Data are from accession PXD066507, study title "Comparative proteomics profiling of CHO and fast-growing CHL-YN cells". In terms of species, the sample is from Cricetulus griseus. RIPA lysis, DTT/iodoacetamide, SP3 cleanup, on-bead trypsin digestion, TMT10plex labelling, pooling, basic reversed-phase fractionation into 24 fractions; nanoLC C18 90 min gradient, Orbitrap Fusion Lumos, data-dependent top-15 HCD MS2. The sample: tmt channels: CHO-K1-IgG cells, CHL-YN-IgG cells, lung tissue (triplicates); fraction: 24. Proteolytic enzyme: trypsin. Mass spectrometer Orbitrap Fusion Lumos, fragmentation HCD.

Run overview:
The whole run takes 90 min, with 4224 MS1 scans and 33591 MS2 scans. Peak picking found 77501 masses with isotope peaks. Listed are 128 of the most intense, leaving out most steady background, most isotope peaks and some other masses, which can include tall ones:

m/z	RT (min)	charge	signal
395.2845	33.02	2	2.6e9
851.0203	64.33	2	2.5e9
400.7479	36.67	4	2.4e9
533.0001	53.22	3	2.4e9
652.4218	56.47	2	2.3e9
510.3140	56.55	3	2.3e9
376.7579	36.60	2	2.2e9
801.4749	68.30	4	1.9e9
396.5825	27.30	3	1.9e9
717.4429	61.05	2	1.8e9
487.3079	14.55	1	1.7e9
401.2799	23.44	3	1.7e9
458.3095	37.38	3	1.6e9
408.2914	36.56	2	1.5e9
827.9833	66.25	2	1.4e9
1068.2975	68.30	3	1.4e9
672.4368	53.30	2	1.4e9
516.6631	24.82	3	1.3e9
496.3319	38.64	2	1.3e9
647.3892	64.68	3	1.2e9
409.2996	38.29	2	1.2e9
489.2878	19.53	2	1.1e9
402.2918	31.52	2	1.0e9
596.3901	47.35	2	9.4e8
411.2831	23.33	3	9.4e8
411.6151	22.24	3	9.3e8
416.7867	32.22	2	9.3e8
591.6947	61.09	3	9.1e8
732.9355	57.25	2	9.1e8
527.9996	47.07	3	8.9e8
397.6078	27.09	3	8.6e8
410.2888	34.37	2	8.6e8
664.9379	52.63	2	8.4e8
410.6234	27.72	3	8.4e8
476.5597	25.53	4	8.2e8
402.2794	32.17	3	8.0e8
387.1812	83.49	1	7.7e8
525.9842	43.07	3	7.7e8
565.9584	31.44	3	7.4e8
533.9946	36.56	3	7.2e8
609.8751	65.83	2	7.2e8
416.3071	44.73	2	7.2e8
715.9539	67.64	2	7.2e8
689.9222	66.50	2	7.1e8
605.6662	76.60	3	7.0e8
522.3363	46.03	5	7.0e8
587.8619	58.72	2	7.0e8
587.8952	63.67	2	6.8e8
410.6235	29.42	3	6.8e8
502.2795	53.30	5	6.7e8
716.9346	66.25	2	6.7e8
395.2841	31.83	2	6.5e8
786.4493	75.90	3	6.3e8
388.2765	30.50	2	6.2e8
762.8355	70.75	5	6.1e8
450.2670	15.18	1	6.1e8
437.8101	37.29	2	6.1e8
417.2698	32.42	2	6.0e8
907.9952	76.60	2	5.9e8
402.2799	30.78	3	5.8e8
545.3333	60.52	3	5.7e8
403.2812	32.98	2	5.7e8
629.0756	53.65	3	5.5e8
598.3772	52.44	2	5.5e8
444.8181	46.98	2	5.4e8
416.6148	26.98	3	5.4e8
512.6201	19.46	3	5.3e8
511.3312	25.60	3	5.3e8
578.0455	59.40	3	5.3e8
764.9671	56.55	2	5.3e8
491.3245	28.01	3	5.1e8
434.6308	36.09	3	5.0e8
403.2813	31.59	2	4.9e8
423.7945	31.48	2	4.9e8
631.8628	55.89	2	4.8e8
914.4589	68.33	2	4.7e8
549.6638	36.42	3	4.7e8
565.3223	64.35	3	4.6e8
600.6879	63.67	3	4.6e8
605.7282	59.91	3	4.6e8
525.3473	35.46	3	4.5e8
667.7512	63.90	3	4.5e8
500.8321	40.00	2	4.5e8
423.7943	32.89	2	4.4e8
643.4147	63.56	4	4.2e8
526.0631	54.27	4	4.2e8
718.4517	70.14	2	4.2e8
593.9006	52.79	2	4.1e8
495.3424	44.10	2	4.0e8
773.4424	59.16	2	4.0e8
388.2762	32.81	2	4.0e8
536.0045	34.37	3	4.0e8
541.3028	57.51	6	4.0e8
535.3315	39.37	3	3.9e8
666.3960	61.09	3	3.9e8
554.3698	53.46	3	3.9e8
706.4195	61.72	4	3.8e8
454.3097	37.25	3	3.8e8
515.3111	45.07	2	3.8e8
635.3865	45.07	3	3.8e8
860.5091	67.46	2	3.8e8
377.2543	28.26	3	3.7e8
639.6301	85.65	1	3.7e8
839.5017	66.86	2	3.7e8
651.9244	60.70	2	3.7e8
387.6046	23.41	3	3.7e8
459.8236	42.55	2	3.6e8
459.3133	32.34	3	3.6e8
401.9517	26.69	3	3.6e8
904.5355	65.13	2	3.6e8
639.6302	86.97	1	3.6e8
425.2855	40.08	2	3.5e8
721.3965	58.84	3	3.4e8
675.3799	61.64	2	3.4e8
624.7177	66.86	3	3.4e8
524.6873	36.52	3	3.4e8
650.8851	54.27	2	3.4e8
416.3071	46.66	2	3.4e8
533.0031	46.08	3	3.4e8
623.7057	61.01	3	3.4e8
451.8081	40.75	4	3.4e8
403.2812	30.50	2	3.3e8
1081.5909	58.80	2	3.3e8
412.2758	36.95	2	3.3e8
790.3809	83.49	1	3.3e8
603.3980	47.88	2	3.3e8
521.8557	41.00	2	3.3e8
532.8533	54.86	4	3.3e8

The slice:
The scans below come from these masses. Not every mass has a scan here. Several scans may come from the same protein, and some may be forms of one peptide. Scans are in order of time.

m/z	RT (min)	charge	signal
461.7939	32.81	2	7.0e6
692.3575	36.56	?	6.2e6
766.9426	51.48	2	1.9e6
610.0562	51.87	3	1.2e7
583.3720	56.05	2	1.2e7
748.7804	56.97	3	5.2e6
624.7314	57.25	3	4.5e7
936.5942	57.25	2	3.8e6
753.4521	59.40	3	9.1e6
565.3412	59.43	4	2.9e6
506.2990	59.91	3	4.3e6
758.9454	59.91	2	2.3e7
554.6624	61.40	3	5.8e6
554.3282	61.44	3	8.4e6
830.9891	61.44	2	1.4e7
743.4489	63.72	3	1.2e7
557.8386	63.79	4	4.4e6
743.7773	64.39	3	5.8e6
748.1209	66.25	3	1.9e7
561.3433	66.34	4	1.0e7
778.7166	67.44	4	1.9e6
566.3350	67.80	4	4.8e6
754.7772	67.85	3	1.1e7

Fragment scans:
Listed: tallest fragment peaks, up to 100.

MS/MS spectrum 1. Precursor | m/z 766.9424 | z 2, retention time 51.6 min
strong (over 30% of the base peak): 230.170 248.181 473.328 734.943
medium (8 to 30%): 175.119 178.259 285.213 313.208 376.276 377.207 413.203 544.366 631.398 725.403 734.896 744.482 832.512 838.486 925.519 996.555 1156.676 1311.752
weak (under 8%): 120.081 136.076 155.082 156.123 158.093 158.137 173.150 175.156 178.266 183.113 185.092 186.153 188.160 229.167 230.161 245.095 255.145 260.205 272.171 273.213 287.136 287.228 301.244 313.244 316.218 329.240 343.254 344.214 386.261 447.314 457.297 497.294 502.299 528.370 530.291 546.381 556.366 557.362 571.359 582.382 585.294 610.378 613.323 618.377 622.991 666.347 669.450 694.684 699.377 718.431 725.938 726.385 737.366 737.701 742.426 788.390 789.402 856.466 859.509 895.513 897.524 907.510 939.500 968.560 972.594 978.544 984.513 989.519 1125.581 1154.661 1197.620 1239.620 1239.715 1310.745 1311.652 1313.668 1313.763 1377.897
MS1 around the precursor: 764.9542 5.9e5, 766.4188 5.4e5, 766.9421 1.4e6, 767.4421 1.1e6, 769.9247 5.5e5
Annotation: 376.276 [y1]; 473.328 [y2]; 544.366 [y3]; 631.398 [y4]; 744.482 [y5]; 859.509 [y6]; 972.594 [y7]; 1156.676 [y9]; 377.207 [b1]; 789.402 [b5]; 989.519 [b7]; 497.294 [b3-CH4SO]; 610.378 [b4-CH4SO]; 725.403 [b5-CH4SO]; 838.486 [b6-CH4SO]; 925.519 [b7-CH4SO]; 996.555 [b8-CH4SO]; 734.943 [parent-CH4SO++]; 413.203 [int(PSLD)]; 613.323 [int(PSLDIS)]; 230.170 [cleaved tag]
Likeliest peptide: [+229.1629]-M[+15.9949]PSLDISAPK[+229.1629] [confident, 99%]
Source protein: Neuroblast differentiation-associated protein AHNAK isoform X20 (Ahnak, A0A9J7GVT0)

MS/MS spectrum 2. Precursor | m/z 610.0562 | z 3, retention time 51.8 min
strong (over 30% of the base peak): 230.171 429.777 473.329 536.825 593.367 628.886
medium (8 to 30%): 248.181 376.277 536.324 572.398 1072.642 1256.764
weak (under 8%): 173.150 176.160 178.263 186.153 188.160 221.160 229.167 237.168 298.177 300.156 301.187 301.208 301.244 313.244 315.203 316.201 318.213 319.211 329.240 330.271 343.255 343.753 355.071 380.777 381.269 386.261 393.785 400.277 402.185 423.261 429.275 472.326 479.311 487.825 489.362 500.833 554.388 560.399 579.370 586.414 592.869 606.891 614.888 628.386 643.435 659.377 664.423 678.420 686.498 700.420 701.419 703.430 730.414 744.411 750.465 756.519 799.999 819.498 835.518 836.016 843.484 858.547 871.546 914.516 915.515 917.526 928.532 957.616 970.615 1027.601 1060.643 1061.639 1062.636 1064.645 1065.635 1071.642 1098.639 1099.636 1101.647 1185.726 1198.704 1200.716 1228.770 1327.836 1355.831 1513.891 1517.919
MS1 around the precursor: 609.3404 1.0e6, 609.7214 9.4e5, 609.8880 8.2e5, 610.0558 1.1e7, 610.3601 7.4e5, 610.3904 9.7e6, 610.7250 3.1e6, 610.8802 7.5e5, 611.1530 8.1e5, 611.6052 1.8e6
Annotation: 376.277 [y1]; 473.329 [y2]; 237.168 [y2++]; 572.398 [y3]; 643.435 [y4]; 756.519 [y5]; 871.546 [y6]; 970.615 [y7]; 750.465 [y10++]; 329.240 [b1]; 686.498 [b2]; 343.753 [b2++]; 858.547 [b4]; 429.777 [b4++]; 957.616 [b5]; 479.311 [b5++]; 1072.642 [b6]; 536.825 [b6++]; 1185.726 [b7]; 593.367 [b7++]; 1256.764 [b8]; 628.886 [b8++]; 1355.831 [b9]; 678.420 [b9++]; 554.388 [y3-H2O]; 301.244 [a1]; 1228.770 [a8]; 1327.836 [a9]; 300.156 [int(DLA)]; 230.171 [cleaved tag]
Likeliest peptide: [+229.1629]-VK[+229.1629]GDVDLAVPK[+229.1629] [confident, 99%]
Source protein: Neuroblast differentiation-associated protein AHNAK isoform X20 (Ahnak, A0A9J7GVT0)

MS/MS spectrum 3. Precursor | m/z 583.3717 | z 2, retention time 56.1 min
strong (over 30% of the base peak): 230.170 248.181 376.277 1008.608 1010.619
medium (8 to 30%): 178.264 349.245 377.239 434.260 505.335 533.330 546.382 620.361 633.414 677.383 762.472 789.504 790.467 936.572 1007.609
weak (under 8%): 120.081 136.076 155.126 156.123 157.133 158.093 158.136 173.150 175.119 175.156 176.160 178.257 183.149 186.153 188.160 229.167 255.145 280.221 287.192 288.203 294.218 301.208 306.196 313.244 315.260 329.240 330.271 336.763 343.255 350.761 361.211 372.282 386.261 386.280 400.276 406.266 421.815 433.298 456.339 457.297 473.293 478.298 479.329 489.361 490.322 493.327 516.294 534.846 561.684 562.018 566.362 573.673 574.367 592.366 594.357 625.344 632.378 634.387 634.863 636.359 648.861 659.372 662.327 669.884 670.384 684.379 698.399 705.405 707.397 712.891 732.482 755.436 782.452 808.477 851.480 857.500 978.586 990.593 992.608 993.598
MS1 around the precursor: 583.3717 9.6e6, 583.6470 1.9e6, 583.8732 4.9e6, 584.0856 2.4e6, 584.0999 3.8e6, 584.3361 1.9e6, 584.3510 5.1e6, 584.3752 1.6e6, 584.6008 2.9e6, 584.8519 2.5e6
Annotation: 376.277 [y1]; 489.361 [y2]; 546.382 [y3]; 633.414 [y4]; 732.482 [y5]; 789.504 [y6]; 377.239 [b1]; 434.260 [b2]; 533.330 [b3]; 620.361 [b4]; 677.383 [b5]; 790.467 [b6]; 659.372 [b5-H2O]; 349.245 [a1]; 406.266 [a2]; 505.335 [a3]; 592.366 [a4]; 762.472 [a6]; 574.367 [parent-H2O++]; 120.081 [Imm-F]; 230.170 [cleaved tag]
Likeliest peptide: [+229.1629]-FGVSGLK[+229.1629] [confident, 99%]
Source protein: Neuroblast differentiation-associated protein AHNAK isoform X20 (Ahnak, A0A9J7GVT0)

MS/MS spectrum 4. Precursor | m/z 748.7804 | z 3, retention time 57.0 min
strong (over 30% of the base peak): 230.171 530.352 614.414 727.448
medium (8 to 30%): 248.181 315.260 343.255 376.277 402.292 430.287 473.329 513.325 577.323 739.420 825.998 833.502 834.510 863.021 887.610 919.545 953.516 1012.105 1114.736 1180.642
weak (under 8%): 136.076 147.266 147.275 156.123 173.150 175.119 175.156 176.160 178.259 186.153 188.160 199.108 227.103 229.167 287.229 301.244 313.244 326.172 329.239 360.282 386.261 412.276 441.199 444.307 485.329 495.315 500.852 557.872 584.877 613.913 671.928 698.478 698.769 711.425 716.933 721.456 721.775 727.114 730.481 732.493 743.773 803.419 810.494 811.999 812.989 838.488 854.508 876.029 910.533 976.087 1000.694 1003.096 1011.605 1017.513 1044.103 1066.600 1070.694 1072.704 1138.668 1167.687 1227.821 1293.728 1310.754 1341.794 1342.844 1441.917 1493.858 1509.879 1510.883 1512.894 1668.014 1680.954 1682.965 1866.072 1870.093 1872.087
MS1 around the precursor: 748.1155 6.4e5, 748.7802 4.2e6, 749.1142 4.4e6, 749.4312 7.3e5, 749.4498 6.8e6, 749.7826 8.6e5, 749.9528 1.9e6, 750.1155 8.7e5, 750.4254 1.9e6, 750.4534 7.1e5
Annotation: 376.277 [y1]; 473.329 [y2]; 530.352 [y3]; 887.610 [y4]; 444.307 [y4++]; 1000.694 [y5]; 500.852 [y5++]; 1114.736 [y6]; 557.872 [y6++]; 1227.821 [y7]; 614.414 [y7++]; 1342.844 [y8]; 671.928 [y8++]; 1441.917 [y9]; 721.456 [y9++]; 1668.014 [y11]; 834.510 [y11++]; 343.255 [b1]; 430.287 [b2]; 577.323 [b3]; 803.419 [b5]; 1017.513 [b7]; 513.325 [y3-NH3]; 825.998 [y11-NH3++]; 412.276 [b2-H2O]; 739.420 [b5-CH4SO]; 838.488 [b6-CH4SO]; 953.516 [b7-CH4SO]; 1066.600 [b8-CH4SO]; 1180.642 [b9-CH4SO]; 1293.728 [b10-CH4SO]; 315.260 [a1]; 402.292 [a2]; 727.448 [parent-CH4SO+++]; 326.172 [int(PEV)]; 441.199 [int(PEVD)]; 698.478 [int(LNLK[+229.1629])]; 230.171 [cleaved tag]
Likeliest peptide: [+229.1629]-ISM[+15.9949]PEVDLNLK[+229.1629]GPK[+229.1629] [confident, 99%]
Source protein: Neuroblast differentiation-associated protein AHNAK isoform X20 (Ahnak, A0A9J7GVT0)

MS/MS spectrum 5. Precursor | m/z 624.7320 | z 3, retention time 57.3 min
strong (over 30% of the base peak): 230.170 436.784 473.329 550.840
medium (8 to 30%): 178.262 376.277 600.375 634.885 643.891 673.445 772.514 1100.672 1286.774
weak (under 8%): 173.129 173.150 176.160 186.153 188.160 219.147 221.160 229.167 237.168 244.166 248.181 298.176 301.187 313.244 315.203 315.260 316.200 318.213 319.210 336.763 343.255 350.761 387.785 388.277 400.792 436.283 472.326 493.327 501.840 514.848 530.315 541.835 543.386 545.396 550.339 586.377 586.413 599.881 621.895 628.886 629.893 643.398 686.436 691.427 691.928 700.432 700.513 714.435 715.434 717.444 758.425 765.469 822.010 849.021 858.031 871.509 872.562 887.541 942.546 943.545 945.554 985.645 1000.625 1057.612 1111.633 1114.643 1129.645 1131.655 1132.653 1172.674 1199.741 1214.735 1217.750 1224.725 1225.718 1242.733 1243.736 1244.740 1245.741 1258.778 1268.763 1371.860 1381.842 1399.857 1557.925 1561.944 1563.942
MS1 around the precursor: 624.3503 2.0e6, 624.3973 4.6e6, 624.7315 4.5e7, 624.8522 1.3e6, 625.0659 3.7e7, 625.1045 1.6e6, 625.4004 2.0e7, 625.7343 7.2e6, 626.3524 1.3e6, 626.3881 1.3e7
Annotation: 376.277 [y1]; 473.329 [y2]; 237.168 [y2++]; 586.413 [y3]; 673.445 [y4]; 772.514 [y5]; 887.541 [y6]; 1000.625 [y7]; 1172.674 [y9]; 765.469 [y10++]; 343.255 [b1]; 700.513 [b2]; 350.761 [b2++]; 872.562 [b4]; 436.784 [b4++]; 985.645 [b5]; 493.327 [b5++]; 1100.672 [b6]; 550.840 [b6++]; 1199.741 [b7]; 600.375 [b7++]; 1286.774 [b8]; 643.891 [b8++]; 1399.857 [b9]; 700.432 [b9++]; 541.835 [b6-H2O++]; 1268.763 [b8-H2O]; 634.885 [b8-H2O++]; 1381.842 [b9-H2O]; 691.427 [b9-H2O++]; 315.260 [a1]; 1258.778 [a8]; 1371.860 [a9]; 298.176 [int(SIP)]; 530.315 [int(K[+229.1629]GD)]; 643.398 [int(K[+229.1629]GDL)]; 230.170 [cleaved tag]; 691.928 [b9-H2O++ iso1]
Likeliest peptide: [+229.1629]-IK[+229.1629]GDLDVSIPK[+229.1629] [confident, 99%]
Source protein: Neuroblast differentiation-associated protein AHNAK isoform X20 (Ahnak, A0A9J7GVT0)

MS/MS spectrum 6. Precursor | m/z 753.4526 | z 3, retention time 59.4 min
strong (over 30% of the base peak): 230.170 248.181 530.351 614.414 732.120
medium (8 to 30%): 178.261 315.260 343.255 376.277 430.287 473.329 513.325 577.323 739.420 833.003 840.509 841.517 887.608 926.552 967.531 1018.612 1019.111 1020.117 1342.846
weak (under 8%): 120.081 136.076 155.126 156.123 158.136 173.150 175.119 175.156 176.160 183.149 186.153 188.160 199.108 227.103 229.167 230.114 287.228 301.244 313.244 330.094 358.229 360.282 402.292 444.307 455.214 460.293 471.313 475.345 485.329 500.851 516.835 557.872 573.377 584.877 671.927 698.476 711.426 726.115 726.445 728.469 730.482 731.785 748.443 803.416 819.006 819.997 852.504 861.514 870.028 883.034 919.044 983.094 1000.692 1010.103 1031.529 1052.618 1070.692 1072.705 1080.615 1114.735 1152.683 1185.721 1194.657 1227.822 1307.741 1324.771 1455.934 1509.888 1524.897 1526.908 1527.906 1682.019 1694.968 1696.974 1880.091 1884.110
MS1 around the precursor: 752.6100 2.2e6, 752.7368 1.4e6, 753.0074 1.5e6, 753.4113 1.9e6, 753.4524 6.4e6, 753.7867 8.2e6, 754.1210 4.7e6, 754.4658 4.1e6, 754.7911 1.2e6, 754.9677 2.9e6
Annotation: 376.277 [y1]; 473.329 [y2]; 530.351 [y3]; 887.608 [y4]; 444.307 [y4++]; 1000.692 [y5]; 500.851 [y5++]; 1114.735 [y6]; 557.872 [y6++]; 1227.822 [y7]; 614.414 [y7++]; 1342.846 [y8]; 671.927 [y8++]; 1455.934 [y9]; 728.469 [y9++]; 1682.019 [y11]; 841.517 [y11++]; 343.255 [b1]; 430.287 [b2]; 577.323 [b3]; 803.416 [b5]; 1031.529 [b7]; 513.325 [y3-NH3]; 833.003 [y11-NH3++]; 739.420 [b5-CH4SO]; 852.504 [b6-CH4SO]; 967.531 [b7-CH4SO]; 1080.615 [b8-CH4SO]; 1194.657 [b9-CH4SO]; 1307.741 [b10-CH4SO]; 315.260 [a1]; 402.292 [a2]; 732.120 [parent-CH4SO+++]; 455.214 [int(PEID)]; 698.476 [int(LNLK[+229.1629])]; 230.170 [cleaved tag]
Likeliest peptide: [+229.1629]-ISM[+15.9949]PEIDLNLK[+229.1629]GPK[+229.1629] [confident, 99%]
Source protein: Neuroblast differentiation-associated protein AHNAK isoform X20 (Ahnak, A0A9J7GVT0)

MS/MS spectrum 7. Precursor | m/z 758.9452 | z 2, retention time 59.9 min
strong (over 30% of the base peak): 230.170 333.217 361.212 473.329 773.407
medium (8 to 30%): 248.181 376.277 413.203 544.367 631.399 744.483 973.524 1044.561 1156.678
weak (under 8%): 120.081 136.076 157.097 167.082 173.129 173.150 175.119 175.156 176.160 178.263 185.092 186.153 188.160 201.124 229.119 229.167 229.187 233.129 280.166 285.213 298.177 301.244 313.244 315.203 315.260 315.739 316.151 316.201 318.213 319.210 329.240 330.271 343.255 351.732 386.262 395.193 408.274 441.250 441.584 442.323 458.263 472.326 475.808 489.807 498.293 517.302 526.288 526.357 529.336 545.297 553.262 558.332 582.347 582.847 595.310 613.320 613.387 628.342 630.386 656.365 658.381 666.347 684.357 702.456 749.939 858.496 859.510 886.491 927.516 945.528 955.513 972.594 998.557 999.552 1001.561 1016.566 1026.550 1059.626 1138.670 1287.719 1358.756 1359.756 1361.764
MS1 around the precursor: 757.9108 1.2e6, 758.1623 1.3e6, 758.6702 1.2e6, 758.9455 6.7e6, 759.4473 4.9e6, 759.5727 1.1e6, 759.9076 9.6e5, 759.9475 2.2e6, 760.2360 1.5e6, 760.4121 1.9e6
Compared with scan 1, the neutral mass is about 15.99 Da lighter. Recurring here: that scan's y1, y2, y3, y4, y5, y6, y7 and y9. Shifted by that mass: scan 1's b1 to 361.212, b5 to 773.407, b7 to 973.524.
Annotation: 376.277 [y1]; 473.329 [y2]; 544.367 [y3]; 631.399 [y4]; 744.483 [y5]; 859.510 [y6]; 972.594 [y7]; 1059.626 [y8]; 1156.678 [y9]; 361.212 [b1]; 458.263 [b2]; 545.297 [b3]; 658.381 [b4]; 773.407 [b5]; 886.491 [b6]; 973.524 [b7]; 1044.561 [b8]; 526.357 [y3-H2O]; 613.387 [y4-H2O]; 1138.670 [y9-H2O]; 955.513 [b7-H2O]; 1026.550 [b8-H2O]; 333.217 [a1]; 517.302 [a3]; 630.386 [a4]; 858.496 [a6]; 945.528 [a7]; 1016.566 [a8]; 749.939 [parent-H2O++]; 157.097 [int(PS-CO)]; 167.082 [int(PS-H2O)]; 173.129 [int(SL-CO)]; 185.092 [int(PS)]; 201.124 [int(SL)]; 229.119 [int(LD)]; 280.166 [int(PSL-H2O)]; 298.177 [int(PSL)]; 316.151 [int(SLD)]; 413.203 [int(PSLD)]; 526.288 [int(PSLDI)]; 613.320 [int(PSLDIS)]; 230.170 [cleaved tag]
Likeliest peptide: [+229.1629]-MPSLDISAPK[+229.1629] [confident, 99%]
Source protein: Neuroblast differentiation-associated protein AHNAK isoform X20 (Ahnak, A0A9J7GVT0)

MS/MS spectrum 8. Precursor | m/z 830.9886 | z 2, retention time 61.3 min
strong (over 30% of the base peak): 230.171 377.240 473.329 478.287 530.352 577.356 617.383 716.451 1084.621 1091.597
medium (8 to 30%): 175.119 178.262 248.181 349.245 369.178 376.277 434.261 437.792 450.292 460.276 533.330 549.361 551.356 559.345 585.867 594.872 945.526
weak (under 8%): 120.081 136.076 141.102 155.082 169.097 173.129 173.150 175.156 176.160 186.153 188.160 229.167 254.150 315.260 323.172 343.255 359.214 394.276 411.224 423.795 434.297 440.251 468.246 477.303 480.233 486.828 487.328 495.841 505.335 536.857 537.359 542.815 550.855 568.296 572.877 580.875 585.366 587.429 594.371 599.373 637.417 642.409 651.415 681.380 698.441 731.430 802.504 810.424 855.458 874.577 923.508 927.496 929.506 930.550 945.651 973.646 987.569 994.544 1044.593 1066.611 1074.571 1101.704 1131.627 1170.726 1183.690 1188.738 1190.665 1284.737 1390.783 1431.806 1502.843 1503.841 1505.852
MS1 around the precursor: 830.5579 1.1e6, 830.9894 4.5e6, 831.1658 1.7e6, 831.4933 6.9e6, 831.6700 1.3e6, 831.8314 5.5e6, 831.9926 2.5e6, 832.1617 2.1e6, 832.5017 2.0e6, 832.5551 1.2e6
Annotation: 376.277 [y1]; 473.329 [y2]; 530.352 [y3]; 617.383 [y4]; 716.451 [y5]; 930.550 [y7]; 987.569 [y8]; 1084.621 [y9]; 542.815 [y9++]; 1183.690 [y10]; 1284.737 [y11]; 377.240 [b1]; 478.287 [b2]; 577.356 [b3]; 731.430 [b5]; 945.526 [b7]; 1044.593 [b8]; 1131.627 [b9]; 599.373 [y4-H2O]; 698.441 [y5-H2O]; 1066.611 [y9-H2O]; 460.276 [b2-H2O]; 559.345 [b3-H2O]; 349.245 [a1]; 450.292 [a2]; 549.361 [a3]; 155.082 [int(PG)]; 254.150 [int(VPG)]; 369.178 [int(PGVD)]; 468.246 [int(PGVDV)]; 120.081 [Imm-F]; 230.171 [cleaved tag]
Likeliest peptide: [+229.1629]-FTVPGVDVSGPK[+229.1629] [confident, 99%]
Source protein: Neuroblast differentiation-associated protein AHNAK isoform X20 (Ahnak, A0A9J7GVT0)
Probably co-isolated: [+229.1629]-K[+229.1629]ISSVQSIVPALEIANAHR, charge 3, m/z 831.16; its peaks: 175.119 [y1]; 568.296 [y5]; 681.380 [y6]; 810.424 [y7]; 874.577 [b4]; 923.508 [y8]; 973.646 [b5]; 994.544 [y9]; 1091.597 [y10]; 1101.704 [b6]; 1188.738 [b7]; 1190.665 [y11]; 1390.783 [y13]

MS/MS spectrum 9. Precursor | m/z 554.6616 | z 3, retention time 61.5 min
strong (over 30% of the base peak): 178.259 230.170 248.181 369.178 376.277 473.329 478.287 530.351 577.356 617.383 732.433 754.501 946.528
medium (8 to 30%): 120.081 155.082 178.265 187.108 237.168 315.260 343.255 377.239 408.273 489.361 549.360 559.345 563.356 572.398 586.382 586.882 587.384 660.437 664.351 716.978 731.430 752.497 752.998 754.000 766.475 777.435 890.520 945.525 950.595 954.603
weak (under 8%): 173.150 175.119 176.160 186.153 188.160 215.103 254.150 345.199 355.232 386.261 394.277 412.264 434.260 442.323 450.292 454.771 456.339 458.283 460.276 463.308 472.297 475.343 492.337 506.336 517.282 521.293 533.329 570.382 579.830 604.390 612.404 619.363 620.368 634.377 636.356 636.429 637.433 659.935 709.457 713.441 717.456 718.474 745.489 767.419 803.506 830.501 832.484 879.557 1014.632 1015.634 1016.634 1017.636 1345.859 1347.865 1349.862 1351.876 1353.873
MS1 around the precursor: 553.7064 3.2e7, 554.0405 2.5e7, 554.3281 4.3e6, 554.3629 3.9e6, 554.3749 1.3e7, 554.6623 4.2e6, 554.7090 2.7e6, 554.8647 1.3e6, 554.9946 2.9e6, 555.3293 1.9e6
Annotation: 376.277 [y1]; 473.329 [y2]; 237.168 [y2++]; 530.351 [y3]; 617.383 [y4]; 377.239 [b1]; 478.287 [b2]; 577.356 [b3]; 731.430 [b5]; 830.501 [b6]; 945.525 [b7]; 460.276 [b2-H2O]; 559.345 [b3-H2O]; 450.292 [a2]; 549.360 [a3]; 254.150 [int(VPG)]; 369.178 [int(PGVD)]; 120.081 [Imm-F]; 230.170 [cleaved tag]; 732.433 [b5 iso1]; 946.528 [b7 iso1]
Likeliest peptide: [+229.1629]-FTVPGVDVSGPK[+229.1629] selected as M+1 [confident, 99%]
Source protein: Neuroblast differentiation-associated protein AHNAK isoform X20 (Ahnak, A0A9J7GVT0)

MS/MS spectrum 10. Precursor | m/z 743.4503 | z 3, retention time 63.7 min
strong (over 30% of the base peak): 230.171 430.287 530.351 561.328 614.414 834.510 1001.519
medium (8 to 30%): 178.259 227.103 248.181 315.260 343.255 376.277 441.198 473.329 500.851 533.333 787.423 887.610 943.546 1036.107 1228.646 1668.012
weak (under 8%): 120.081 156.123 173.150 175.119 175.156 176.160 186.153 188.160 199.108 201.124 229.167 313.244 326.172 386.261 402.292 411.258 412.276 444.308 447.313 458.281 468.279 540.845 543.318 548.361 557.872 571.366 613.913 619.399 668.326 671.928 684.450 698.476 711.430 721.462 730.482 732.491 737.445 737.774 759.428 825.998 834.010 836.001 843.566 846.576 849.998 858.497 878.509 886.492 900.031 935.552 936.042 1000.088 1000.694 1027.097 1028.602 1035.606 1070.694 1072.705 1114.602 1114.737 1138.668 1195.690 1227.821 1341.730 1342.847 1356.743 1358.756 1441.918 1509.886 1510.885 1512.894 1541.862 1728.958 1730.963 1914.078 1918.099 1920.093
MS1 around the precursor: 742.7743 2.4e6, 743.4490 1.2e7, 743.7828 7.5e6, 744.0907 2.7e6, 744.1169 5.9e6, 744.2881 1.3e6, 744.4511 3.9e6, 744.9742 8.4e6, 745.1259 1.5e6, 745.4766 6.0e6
Relative to scan 4, this peptide measures about 15.99 Da lighter. Shared peaks include that scan's y7, y7++, y8, y8++, y9, y9++, y11 and y11++. Moved by the same mass: scan 4's b3 to 561.328, b5 to 787.423, b7 to 1001.519.
Annotation: 376.277 [y1]; 473.329 [y2]; 530.351 [y3]; 887.610 [y4]; 444.308 [y4++]; 1000.694 [y5]; 500.851 [y5++]; 1114.737 [y6]; 557.872 [y6++]; 1227.821 [y7]; 614.414 [y7++]; 1342.847 [y8]; 671.928 [y8++]; 1441.918 [y9]; 721.462 [y9++]; 1668.012 [y11]; 834.510 [y11++]; 900.031 [y12++]; 943.546 [y13++]; 343.255 [b1]; 430.287 [b2]; 561.328 [b3]; 787.423 [b5]; 886.492 [b6]; 1001.519 [b7]; 1114.602 [b8]; 1228.646 [b9]; 1341.730 [b10]; 849.998 [b11++]; 878.509 [b12++]; 825.998 [y11-NH3++]; 412.276 [b2-H2O]; 543.318 [b3-H2O]; 315.260 [a1]; 402.292 [a2]; 533.333 [a3]; 759.428 [a5]; 858.497 [a6]; 737.445 [parent-H2O+++]; 737.774 [parent-NH3+++]; 199.108 [int(PE-CO)]; 227.103 [int(PE)]; 326.172 [int(PEV)]; 441.198 [int(PEVD)]; 668.326 [int(PEVDLN)]; 698.476 [int(LNLK[+229.1629])]; 230.171 [cleaved tag]
Likeliest peptide: [+229.1629]-ISMPEVDLNLK[+229.1629]GPK[+229.1629] [confident, 99%]
Source protein: Neuroblast differentiation-associated protein AHNAK isoform X20 (Ahnak, A0A9J7GVT0)

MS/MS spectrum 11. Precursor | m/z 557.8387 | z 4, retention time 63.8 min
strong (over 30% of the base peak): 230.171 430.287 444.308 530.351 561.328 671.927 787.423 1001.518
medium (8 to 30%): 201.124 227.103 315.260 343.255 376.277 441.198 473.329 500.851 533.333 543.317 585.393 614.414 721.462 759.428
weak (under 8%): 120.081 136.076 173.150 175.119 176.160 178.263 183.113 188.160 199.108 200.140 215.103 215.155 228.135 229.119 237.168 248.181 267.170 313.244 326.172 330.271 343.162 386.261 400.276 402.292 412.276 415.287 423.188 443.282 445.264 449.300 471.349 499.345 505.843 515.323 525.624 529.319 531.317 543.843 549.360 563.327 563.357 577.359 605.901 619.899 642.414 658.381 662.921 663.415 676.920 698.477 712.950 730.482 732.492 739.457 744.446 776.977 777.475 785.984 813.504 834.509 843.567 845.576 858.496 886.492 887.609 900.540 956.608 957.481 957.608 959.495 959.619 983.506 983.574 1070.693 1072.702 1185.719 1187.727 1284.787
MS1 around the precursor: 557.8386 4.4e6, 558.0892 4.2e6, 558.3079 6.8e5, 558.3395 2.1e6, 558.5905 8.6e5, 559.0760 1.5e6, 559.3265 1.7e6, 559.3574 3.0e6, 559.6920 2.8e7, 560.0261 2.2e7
The same neutral mass as scan 10, at another charge and at about the same time. The peaks in common include that scan's y3, y4, y4++, y5++, y7++, y8++, y9++ and y11++.
Annotation: 376.277 [y1]; 473.329 [y2]; 237.168 [y2++]; 530.351 [y3]; 887.609 [y4]; 444.308 [y4++]; 500.851 [y5++]; 614.414 [y7++]; 671.927 [y8++]; 721.462 [y9++]; 785.984 [y10++]; 834.509 [y11++]; 343.255 [b1]; 430.287 [b2]; 561.328 [b3]; 658.381 [b4]; 787.423 [b5]; 886.492 [b6]; 1001.518 [b7]; 549.360 [y6-NH3++]; 605.901 [y7-NH3++]; 662.921 [y8-H2O++]; 663.415 [y8-NH3++]; 712.950 [y9-NH3++]; 776.977 [y10-H2O++]; 777.475 [y10-NH3++]; 412.276 [b2-H2O]; 543.317 [b3-H2O]; 983.506 [b7-H2O]; 315.260 [a1]; 402.292 [a2]; 533.333 [a3]; 759.428 [a5]; 858.496 [a6]; 199.108 [int(PE-CO)]; 200.140 [int(LN-CO)]; 201.124 [int(EV-CO)]; 215.103 [int(VD)]; 227.103 [int(PE)]; 228.135 [int(LN)]; 229.119 [int(EV)]; 326.172 [int(PEV)]; 343.162 [int(DLN)]; 415.287 [int(K[+229.1629]G)]; 441.198 [int(PEVD)]; 471.349 [int(LK[+229.1629])]; 585.393 [int(NLK[+229.1629])]; 642.414 [int(NLK[+229.1629]G)]; 698.477 [int(LNLK[+229.1629])]; 230.171 [cleaved tag]
Likeliest peptide: [+229.1629]-ISMPEVDLNLK[+229.1629]GPK[+229.1629] [confident, 99%]
Source protein: Neuroblast differentiation-associated protein AHNAK isoform X20 (Ahnak, A0A9J7GVT0)

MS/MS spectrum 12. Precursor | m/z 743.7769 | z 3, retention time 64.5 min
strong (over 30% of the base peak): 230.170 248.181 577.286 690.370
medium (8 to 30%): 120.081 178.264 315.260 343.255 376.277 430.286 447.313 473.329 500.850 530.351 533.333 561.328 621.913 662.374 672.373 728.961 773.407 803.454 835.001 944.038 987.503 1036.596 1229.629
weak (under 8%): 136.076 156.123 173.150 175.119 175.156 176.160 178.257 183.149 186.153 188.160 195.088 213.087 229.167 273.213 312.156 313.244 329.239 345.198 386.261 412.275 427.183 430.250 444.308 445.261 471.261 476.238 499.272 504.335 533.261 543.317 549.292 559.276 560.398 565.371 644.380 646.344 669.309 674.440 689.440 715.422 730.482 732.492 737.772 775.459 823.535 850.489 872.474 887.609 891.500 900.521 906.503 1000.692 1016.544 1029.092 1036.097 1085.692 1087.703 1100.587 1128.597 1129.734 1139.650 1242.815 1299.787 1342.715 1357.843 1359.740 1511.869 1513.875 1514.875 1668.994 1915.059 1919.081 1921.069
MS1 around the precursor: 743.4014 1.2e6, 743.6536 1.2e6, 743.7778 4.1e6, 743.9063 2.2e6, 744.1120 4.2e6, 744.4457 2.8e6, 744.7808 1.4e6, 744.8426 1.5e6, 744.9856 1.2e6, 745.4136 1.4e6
Annotation: 376.277 [y1]; 473.329 [y2]; 530.351 [y3]; 887.609 [y4]; 444.308 [y4++]; 1000.692 [y5]; 500.850 [y5++]; 1129.734 [y6]; 565.371 [y6++]; 1242.815 [y7]; 621.913 [y7++]; 1357.843 [y8]; 728.961 [y9++]; 1668.994 [y11]; 835.001 [y11++]; 900.521 [y12++]; 944.038 [y13++]; 343.255 [b1]; 430.286 [b2]; 561.328 [b3]; 773.407 [b5]; 872.474 [b6]; 987.503 [b7]; 1100.587 [b8]; 1229.629 [b9]; 1342.715 [b10]; 850.489 [b11++]; 412.275 [b2-H2O]; 543.317 [b3-H2O]; 315.260 [a1]; 533.333 [a3]; 737.772 [parent-H2O+++]; 312.156 [int(PDV)]; 427.183 [int(PDVD)]; 669.309 [int(PDVDLE)]; 230.170 [cleaved tag]
Likeliest peptide: [+229.1629]-ISMPDVDLELK[+229.1629]GPK[+229.1629] [confident, 99%]
Source protein: Neuroblast differentiation-associated protein AHNAK isoform X20 (Ahnak, A0A9J7GVT0)

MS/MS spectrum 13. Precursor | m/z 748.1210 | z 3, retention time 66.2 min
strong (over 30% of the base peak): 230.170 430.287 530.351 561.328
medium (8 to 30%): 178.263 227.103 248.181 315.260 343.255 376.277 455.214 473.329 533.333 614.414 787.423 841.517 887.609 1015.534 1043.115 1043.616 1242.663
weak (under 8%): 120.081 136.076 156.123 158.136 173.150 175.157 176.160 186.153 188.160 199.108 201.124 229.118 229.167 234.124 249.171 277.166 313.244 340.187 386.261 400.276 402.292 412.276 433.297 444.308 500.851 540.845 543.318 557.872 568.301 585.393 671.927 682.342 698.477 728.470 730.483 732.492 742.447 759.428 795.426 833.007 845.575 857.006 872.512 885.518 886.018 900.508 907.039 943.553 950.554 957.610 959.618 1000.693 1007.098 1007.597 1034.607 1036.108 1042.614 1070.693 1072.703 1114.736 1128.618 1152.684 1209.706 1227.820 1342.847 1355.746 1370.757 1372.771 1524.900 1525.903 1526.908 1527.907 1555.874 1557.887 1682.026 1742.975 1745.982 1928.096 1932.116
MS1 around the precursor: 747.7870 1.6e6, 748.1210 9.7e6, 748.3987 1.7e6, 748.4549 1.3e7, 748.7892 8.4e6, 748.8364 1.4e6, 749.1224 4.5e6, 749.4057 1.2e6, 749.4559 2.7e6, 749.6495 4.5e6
Compared with scan 6, this peptide measures about 15.99 Da lighter. Shared peaks include scan 6's y6++, y7, y7++, y8, y8++, y9++, y11 and y11++. Shifted by that mass: that scan's b3 to 561.328, b5 to 787.423, b7 to 1015.534.
Annotation: 376.277 [y1]; 473.329 [y2]; 530.351 [y3]; 887.609 [y4]; 444.308 [y4++]; 1000.693 [y5]; 500.851 [y5++]; 1114.736 [y6]; 557.872 [y6++]; 1227.820 [y7]; 614.414 [y7++]; 1342.847 [y8]; 671.927 [y8++]; 728.470 [y9++]; 1682.026 [y11]; 841.517 [y11++]; 907.039 [y12++]; 950.554 [y13++]; 343.255 [b1]; 430.287 [b2]; 561.328 [b3]; 787.423 [b5]; 900.508 [b6]; 1015.534 [b7]; 1128.618 [b8]; 1242.663 [b9]; 1355.746 [b10]; 857.006 [b11++]; 885.518 [b12++]; 833.007 [y11-NH3++]; 412.276 [b2-H2O]; 543.318 [b3-H2O]; 315.260 [a1]; 402.292 [a2]; 533.333 [a3]; 759.428 [a5]; 872.512 [a6]; 742.447 [parent-NH3+++]; 199.108 [int(PE-CO)]; 201.124 [int(ID-CO)]; 227.103 [int(PE)]; 229.118 [int(ID)]; 340.187 [int(PEI)]; 455.214 [int(PEID)]; 568.301 [int(PEIDL)]; 585.393 [int(NLK[+229.1629])]; 682.342 [int(PEIDLN)]; 698.477 [int(LNLK[+229.1629])]; 230.170 [cleaved tag]; 886.018 [b12++ iso1]
Likeliest peptide: [+229.1629]-ISMPEIDLNLK[+229.1629]GPK[+229.1629] [confident, 99%]
Source protein: Neuroblast differentiation-associated protein AHNAK isoform X20 (Ahnak, A0A9J7GVT0)

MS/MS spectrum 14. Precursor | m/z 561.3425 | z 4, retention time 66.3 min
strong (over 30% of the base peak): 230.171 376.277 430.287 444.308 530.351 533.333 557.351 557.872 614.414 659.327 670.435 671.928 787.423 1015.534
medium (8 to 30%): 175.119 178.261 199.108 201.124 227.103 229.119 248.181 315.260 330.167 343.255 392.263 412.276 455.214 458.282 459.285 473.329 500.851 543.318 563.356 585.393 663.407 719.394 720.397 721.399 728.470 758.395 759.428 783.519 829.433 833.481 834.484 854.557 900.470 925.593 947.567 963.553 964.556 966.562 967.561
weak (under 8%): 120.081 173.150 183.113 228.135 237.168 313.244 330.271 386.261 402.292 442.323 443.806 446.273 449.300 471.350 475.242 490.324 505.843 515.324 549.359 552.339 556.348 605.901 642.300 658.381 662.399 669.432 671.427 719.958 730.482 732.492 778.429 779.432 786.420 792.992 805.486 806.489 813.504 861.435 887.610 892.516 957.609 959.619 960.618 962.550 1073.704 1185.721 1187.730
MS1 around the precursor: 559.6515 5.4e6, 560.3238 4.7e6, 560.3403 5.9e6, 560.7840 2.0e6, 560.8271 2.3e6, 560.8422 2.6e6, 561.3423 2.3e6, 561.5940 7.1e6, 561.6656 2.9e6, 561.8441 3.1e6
Same neutral mass as scan 13, in a different charge state and at about the same time. Shared peaks include scan 13's y3, y4, y4++, y5++, y6++, y7++, y8++ and y9++.
Annotation: 376.277 [y1]; 473.329 [y2]; 237.168 [y2++]; 530.351 [y3]; 887.610 [y4]; 444.308 [y4++]; 500.851 [y5++]; 557.872 [y6++]; 614.414 [y7++]; 671.928 [y8++]; 728.470 [y9++]; 792.992 [y10++]; 343.255 [b1]; 430.287 [b2]; 658.381 [b4]; 787.423 [b5]; 1015.534 [b7]; 549.359 [y6-NH3++]; 605.901 [y7-NH3++]; 719.958 [y9-NH3++]; 412.276 [b2-H2O]; 543.318 [b3-H2O]; 315.260 [a1]; 402.292 [a2]; 533.333 [a3]; 759.428 [a5]; 199.108 [int(PE-CO)]; 201.124 [int(ID-CO)]; 227.103 [int(PE)]; 228.135 [int(LN)]; 229.119 [int(ID)]; 455.214 [int(PEID)]; 471.350 [int(LK[+229.1629])]; 585.393 [int(NLK[+229.1629])]; 230.171 [cleaved tag]
Likeliest peptide: [+229.1629]-ISMPEIDLNLK[+229.1629]GPK[+229.1629] [confident, 99%]
Source protein: Neuroblast differentiation-associated protein AHNAK isoform X20 (Ahnak, A0A9J7GVT0)
Probably co-isolated: [+229.1629]-LVDIIAAVPSHYR, charge 3, m/z 561.67; its peaks: 175.119 [y1]; 442.323 [b2]; 475.242 [y3]; 557.351 [b3]; 659.327 [y5]; 670.435 [b4]; 758.395 [y6]; 783.519 [b5]; 829.433 [y7]; 854.557 [b6]; 900.470 [y8]; 925.593 [b7]

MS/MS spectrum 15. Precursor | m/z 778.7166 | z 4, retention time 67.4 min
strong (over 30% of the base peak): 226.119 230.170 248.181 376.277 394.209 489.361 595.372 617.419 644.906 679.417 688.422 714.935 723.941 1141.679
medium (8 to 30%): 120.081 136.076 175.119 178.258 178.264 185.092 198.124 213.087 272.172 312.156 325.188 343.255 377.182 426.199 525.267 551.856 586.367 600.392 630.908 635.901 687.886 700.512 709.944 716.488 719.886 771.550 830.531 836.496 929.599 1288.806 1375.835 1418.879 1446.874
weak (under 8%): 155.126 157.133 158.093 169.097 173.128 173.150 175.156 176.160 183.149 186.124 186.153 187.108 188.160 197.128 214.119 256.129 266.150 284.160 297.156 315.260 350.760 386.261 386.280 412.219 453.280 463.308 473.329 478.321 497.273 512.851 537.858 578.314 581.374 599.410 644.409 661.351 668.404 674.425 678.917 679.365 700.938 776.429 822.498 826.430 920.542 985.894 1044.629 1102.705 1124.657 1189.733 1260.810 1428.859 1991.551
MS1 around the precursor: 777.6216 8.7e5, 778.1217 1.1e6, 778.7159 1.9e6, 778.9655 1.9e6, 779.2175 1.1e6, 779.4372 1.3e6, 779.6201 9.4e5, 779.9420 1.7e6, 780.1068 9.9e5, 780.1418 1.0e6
Annotation: 376.277 [y1]; 489.361 [y2]; 617.419 [y3]; 716.488 [y4]; 830.531 [y5]; 929.599 [y6]; 1044.629 [y7]; 1141.679 [y8]; 343.255 [b1]; 700.512 [b2]; 350.760 [b2++]; 771.550 [b3]; 386.280 [b3++]; 478.321 [b5++]; 1102.705 [b6]; 551.856 [b6++]; 1189.733 [b7]; 595.372 [b7++]; 1288.806 [b8]; 644.906 [b8++]; 1375.835 [b9]; 688.422 [b9++]; 1446.874 [b10]; 723.941 [b10++]; 836.496 [b12++]; 599.410 [y3-H2O]; 600.392 [y3-NH3]; 1124.657 [y8-NH3]; 586.367 [b7-H2O++]; 635.901 [b8-H2O++]; 679.417 [b9-H2O++]; 1428.859 [b10-H2O]; 714.935 [b10-H2O++]; 920.542 [b14-H2O++]; 315.260 [a1]; 1260.810 [a8]; 1418.879 [a10]; 169.097 [int(AP)]; 185.092 [int(PS)]; 186.124 [int(VN-CO)]; 187.108 [int(SV)]; 198.124 [int(PQ-CO)]; 213.087 [int(PD)]; 214.119 [int(VN)]; 226.119 [int(PQ)]; 256.129 [int(APS)]; 297.156 [int(APQ)]; 312.156 [int(PDV)]; 325.188 [int(PQV)]; 412.219 [int(PQVS)]; 426.199 [int(PDVN)]; 525.267 [int(PDVNV)]; 120.081 [Imm-F]; 230.170 [cleaved tag]
Likeliest peptide: [+229.1629]-IK[+229.1629]APSFSVSAPQVSIPDVNVQLK[+229.1629] [confident, 99%]
Source protein: Neuroblast differentiation-associated protein AHNAK isoform X20 (Ahnak, A0A9J7GVT0)

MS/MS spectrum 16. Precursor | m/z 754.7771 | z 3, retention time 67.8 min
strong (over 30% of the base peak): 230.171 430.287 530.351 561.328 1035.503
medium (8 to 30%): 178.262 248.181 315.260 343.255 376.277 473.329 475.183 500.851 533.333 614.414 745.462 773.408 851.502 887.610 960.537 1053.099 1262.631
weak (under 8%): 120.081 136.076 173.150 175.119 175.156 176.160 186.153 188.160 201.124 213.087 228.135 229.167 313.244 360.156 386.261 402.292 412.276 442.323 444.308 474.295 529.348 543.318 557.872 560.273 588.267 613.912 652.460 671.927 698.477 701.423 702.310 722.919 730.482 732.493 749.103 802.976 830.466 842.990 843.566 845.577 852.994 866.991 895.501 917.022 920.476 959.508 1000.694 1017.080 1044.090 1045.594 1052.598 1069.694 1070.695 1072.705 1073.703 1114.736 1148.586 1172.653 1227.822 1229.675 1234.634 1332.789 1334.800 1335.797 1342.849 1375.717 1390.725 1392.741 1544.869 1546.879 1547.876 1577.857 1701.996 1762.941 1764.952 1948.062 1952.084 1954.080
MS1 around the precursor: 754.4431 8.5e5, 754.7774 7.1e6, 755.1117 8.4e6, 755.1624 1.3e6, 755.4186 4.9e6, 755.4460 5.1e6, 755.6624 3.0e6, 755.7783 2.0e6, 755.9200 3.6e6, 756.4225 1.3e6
Annotation: 376.277 [y1]; 473.329 [y2]; 530.351 [y3]; 887.610 [y4]; 444.308 [y4++]; 1000.694 [y5]; 500.851 [y5++]; 1114.736 [y6]; 557.872 [y6++]; 1227.822 [y7]; 614.414 [y7++]; 1342.849 [y8]; 671.927 [y8++]; 745.462 [y9++]; 802.976 [y10++]; 1701.996 [y11]; 851.502 [y11++]; 917.022 [y12++]; 960.537 [y13++]; 343.255 [b1]; 430.287 [b2]; 561.328 [b3]; 773.408 [b5]; 920.476 [b6]; 1035.503 [b7]; 1148.586 [b8]; 1262.631 [b9]; 1375.717 [b10]; 866.991 [b11++]; 895.501 [b12++]; 842.990 [y11-NH3++]; 412.276 [b2-H2O]; 543.318 [b3-H2O]; 315.260 [a1]; 402.292 [a2]; 533.333 [a3]; 1234.634 [a9]; 749.103 [parent-NH3+++]; 213.087 [int(PD)]; 228.135 [int(LN)]; 360.156 [int(PDF)]; 475.183 [int(PDFD)]; 588.267 [int(PDFDL)]; 698.477 [int(LNLK[+229.1629])]; 702.310 [int(PDFDLN)]; 120.081 [Imm-F]; 230.171 [cleaved tag]
Likeliest peptide: [+229.1629]-ISMPDFDLNLK[+229.1629]GPK[+229.1629] [confident, 99%]
Source protein: Neuroblast differentiation-associated protein AHNAK isoform X20 (Ahnak, A0A9J7GVT0)

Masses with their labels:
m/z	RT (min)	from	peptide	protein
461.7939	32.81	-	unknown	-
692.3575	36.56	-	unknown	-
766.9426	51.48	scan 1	[+229.1629]-M[+15.9949]PSLDISAPK[+229.1629]	Ahnak
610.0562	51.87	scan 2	[+229.1629]-VK[+229.1629]GDVDLAVPK[+229.1629]	Ahnak
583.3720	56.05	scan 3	[+229.1629]-FGVSGLK[+229.1629]	Ahnak
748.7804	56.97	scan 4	[+229.1629]-ISM[+15.9949]PEVDLNLK[+229.1629]GPK[+229.1629]	Ahnak
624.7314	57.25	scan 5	[+229.1629]-IK[+229.1629]GDLDVSIPK[+229.1629]	Ahnak
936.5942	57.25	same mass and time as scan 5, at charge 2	[+229.1629]-IK[+229.1629]GDLDVSIPK[+229.1629]	Ahnak
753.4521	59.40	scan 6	[+229.1629]-ISM[+15.9949]PEIDLNLK[+229.1629]GPK[+229.1629]	Ahnak
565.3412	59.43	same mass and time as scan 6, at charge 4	[+229.1629]-ISM[+15.9949]PEIDLNLK[+229.1629]GPK[+229.1629]	Ahnak
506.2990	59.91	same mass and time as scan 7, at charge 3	[+229.1629]-MPSLDISAPK[+229.1629]	Ahnak
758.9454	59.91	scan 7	[+229.1629]-MPSLDISAPK[+229.1629]	Ahnak
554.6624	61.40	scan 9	[+229.1629]-FTVPGVDVSGPK[+229.1629] selected as M+1	Ahnak
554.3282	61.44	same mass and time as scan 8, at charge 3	[+229.1629]-FTVPGVDVSGPK[+229.1629]	Ahnak
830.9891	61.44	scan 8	[+229.1629]-FTVPGVDVSGPK[+229.1629]	Ahnak
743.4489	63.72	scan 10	[+229.1629]-ISMPEVDLNLK[+229.1629]GPK[+229.1629]	Ahnak
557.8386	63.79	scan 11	[+229.1629]-ISMPEVDLNLK[+229.1629]GPK[+229.1629]	Ahnak
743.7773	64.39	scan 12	[+229.1629]-ISMPDVDLELK[+229.1629]GPK[+229.1629]	Ahnak
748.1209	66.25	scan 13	[+229.1629]-ISMPEIDLNLK[+229.1629]GPK[+229.1629]	Ahnak
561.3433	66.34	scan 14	[+229.1629]-ISMPEIDLNLK[+229.1629]GPK[+229.1629]	Ahnak
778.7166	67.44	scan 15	[+229.1629]-IK[+229.1629]APSFSVSAPQVSIPDVNVQLK[+229.1629]	Ahnak
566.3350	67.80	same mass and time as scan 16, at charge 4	[+229.1629]-ISMPDFDLNLK[+229.1629]GPK[+229.1629]	Ahnak
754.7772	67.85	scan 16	[+229.1629]-ISMPDFDLNLK[+229.1629]GPK[+229.1629]	Ahnak

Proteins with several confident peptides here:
- Scans 1, 2, 3, 4, 5, 6, 7, 8, 9, 10, 11, 12, 13, 14, 15 and 16: 10 peptides of Neuroblast differentiation-associated protein AHNAK isoform X20 (Ahnak, A0A9J7GVT0). These scans cover residues 3297-3303, 3938-3951, 4140-4164, 4214-4224, 4274-4287, 4528-4541, 4585-4594, 4823-4834 and 4862-4884 of its 5551 residues.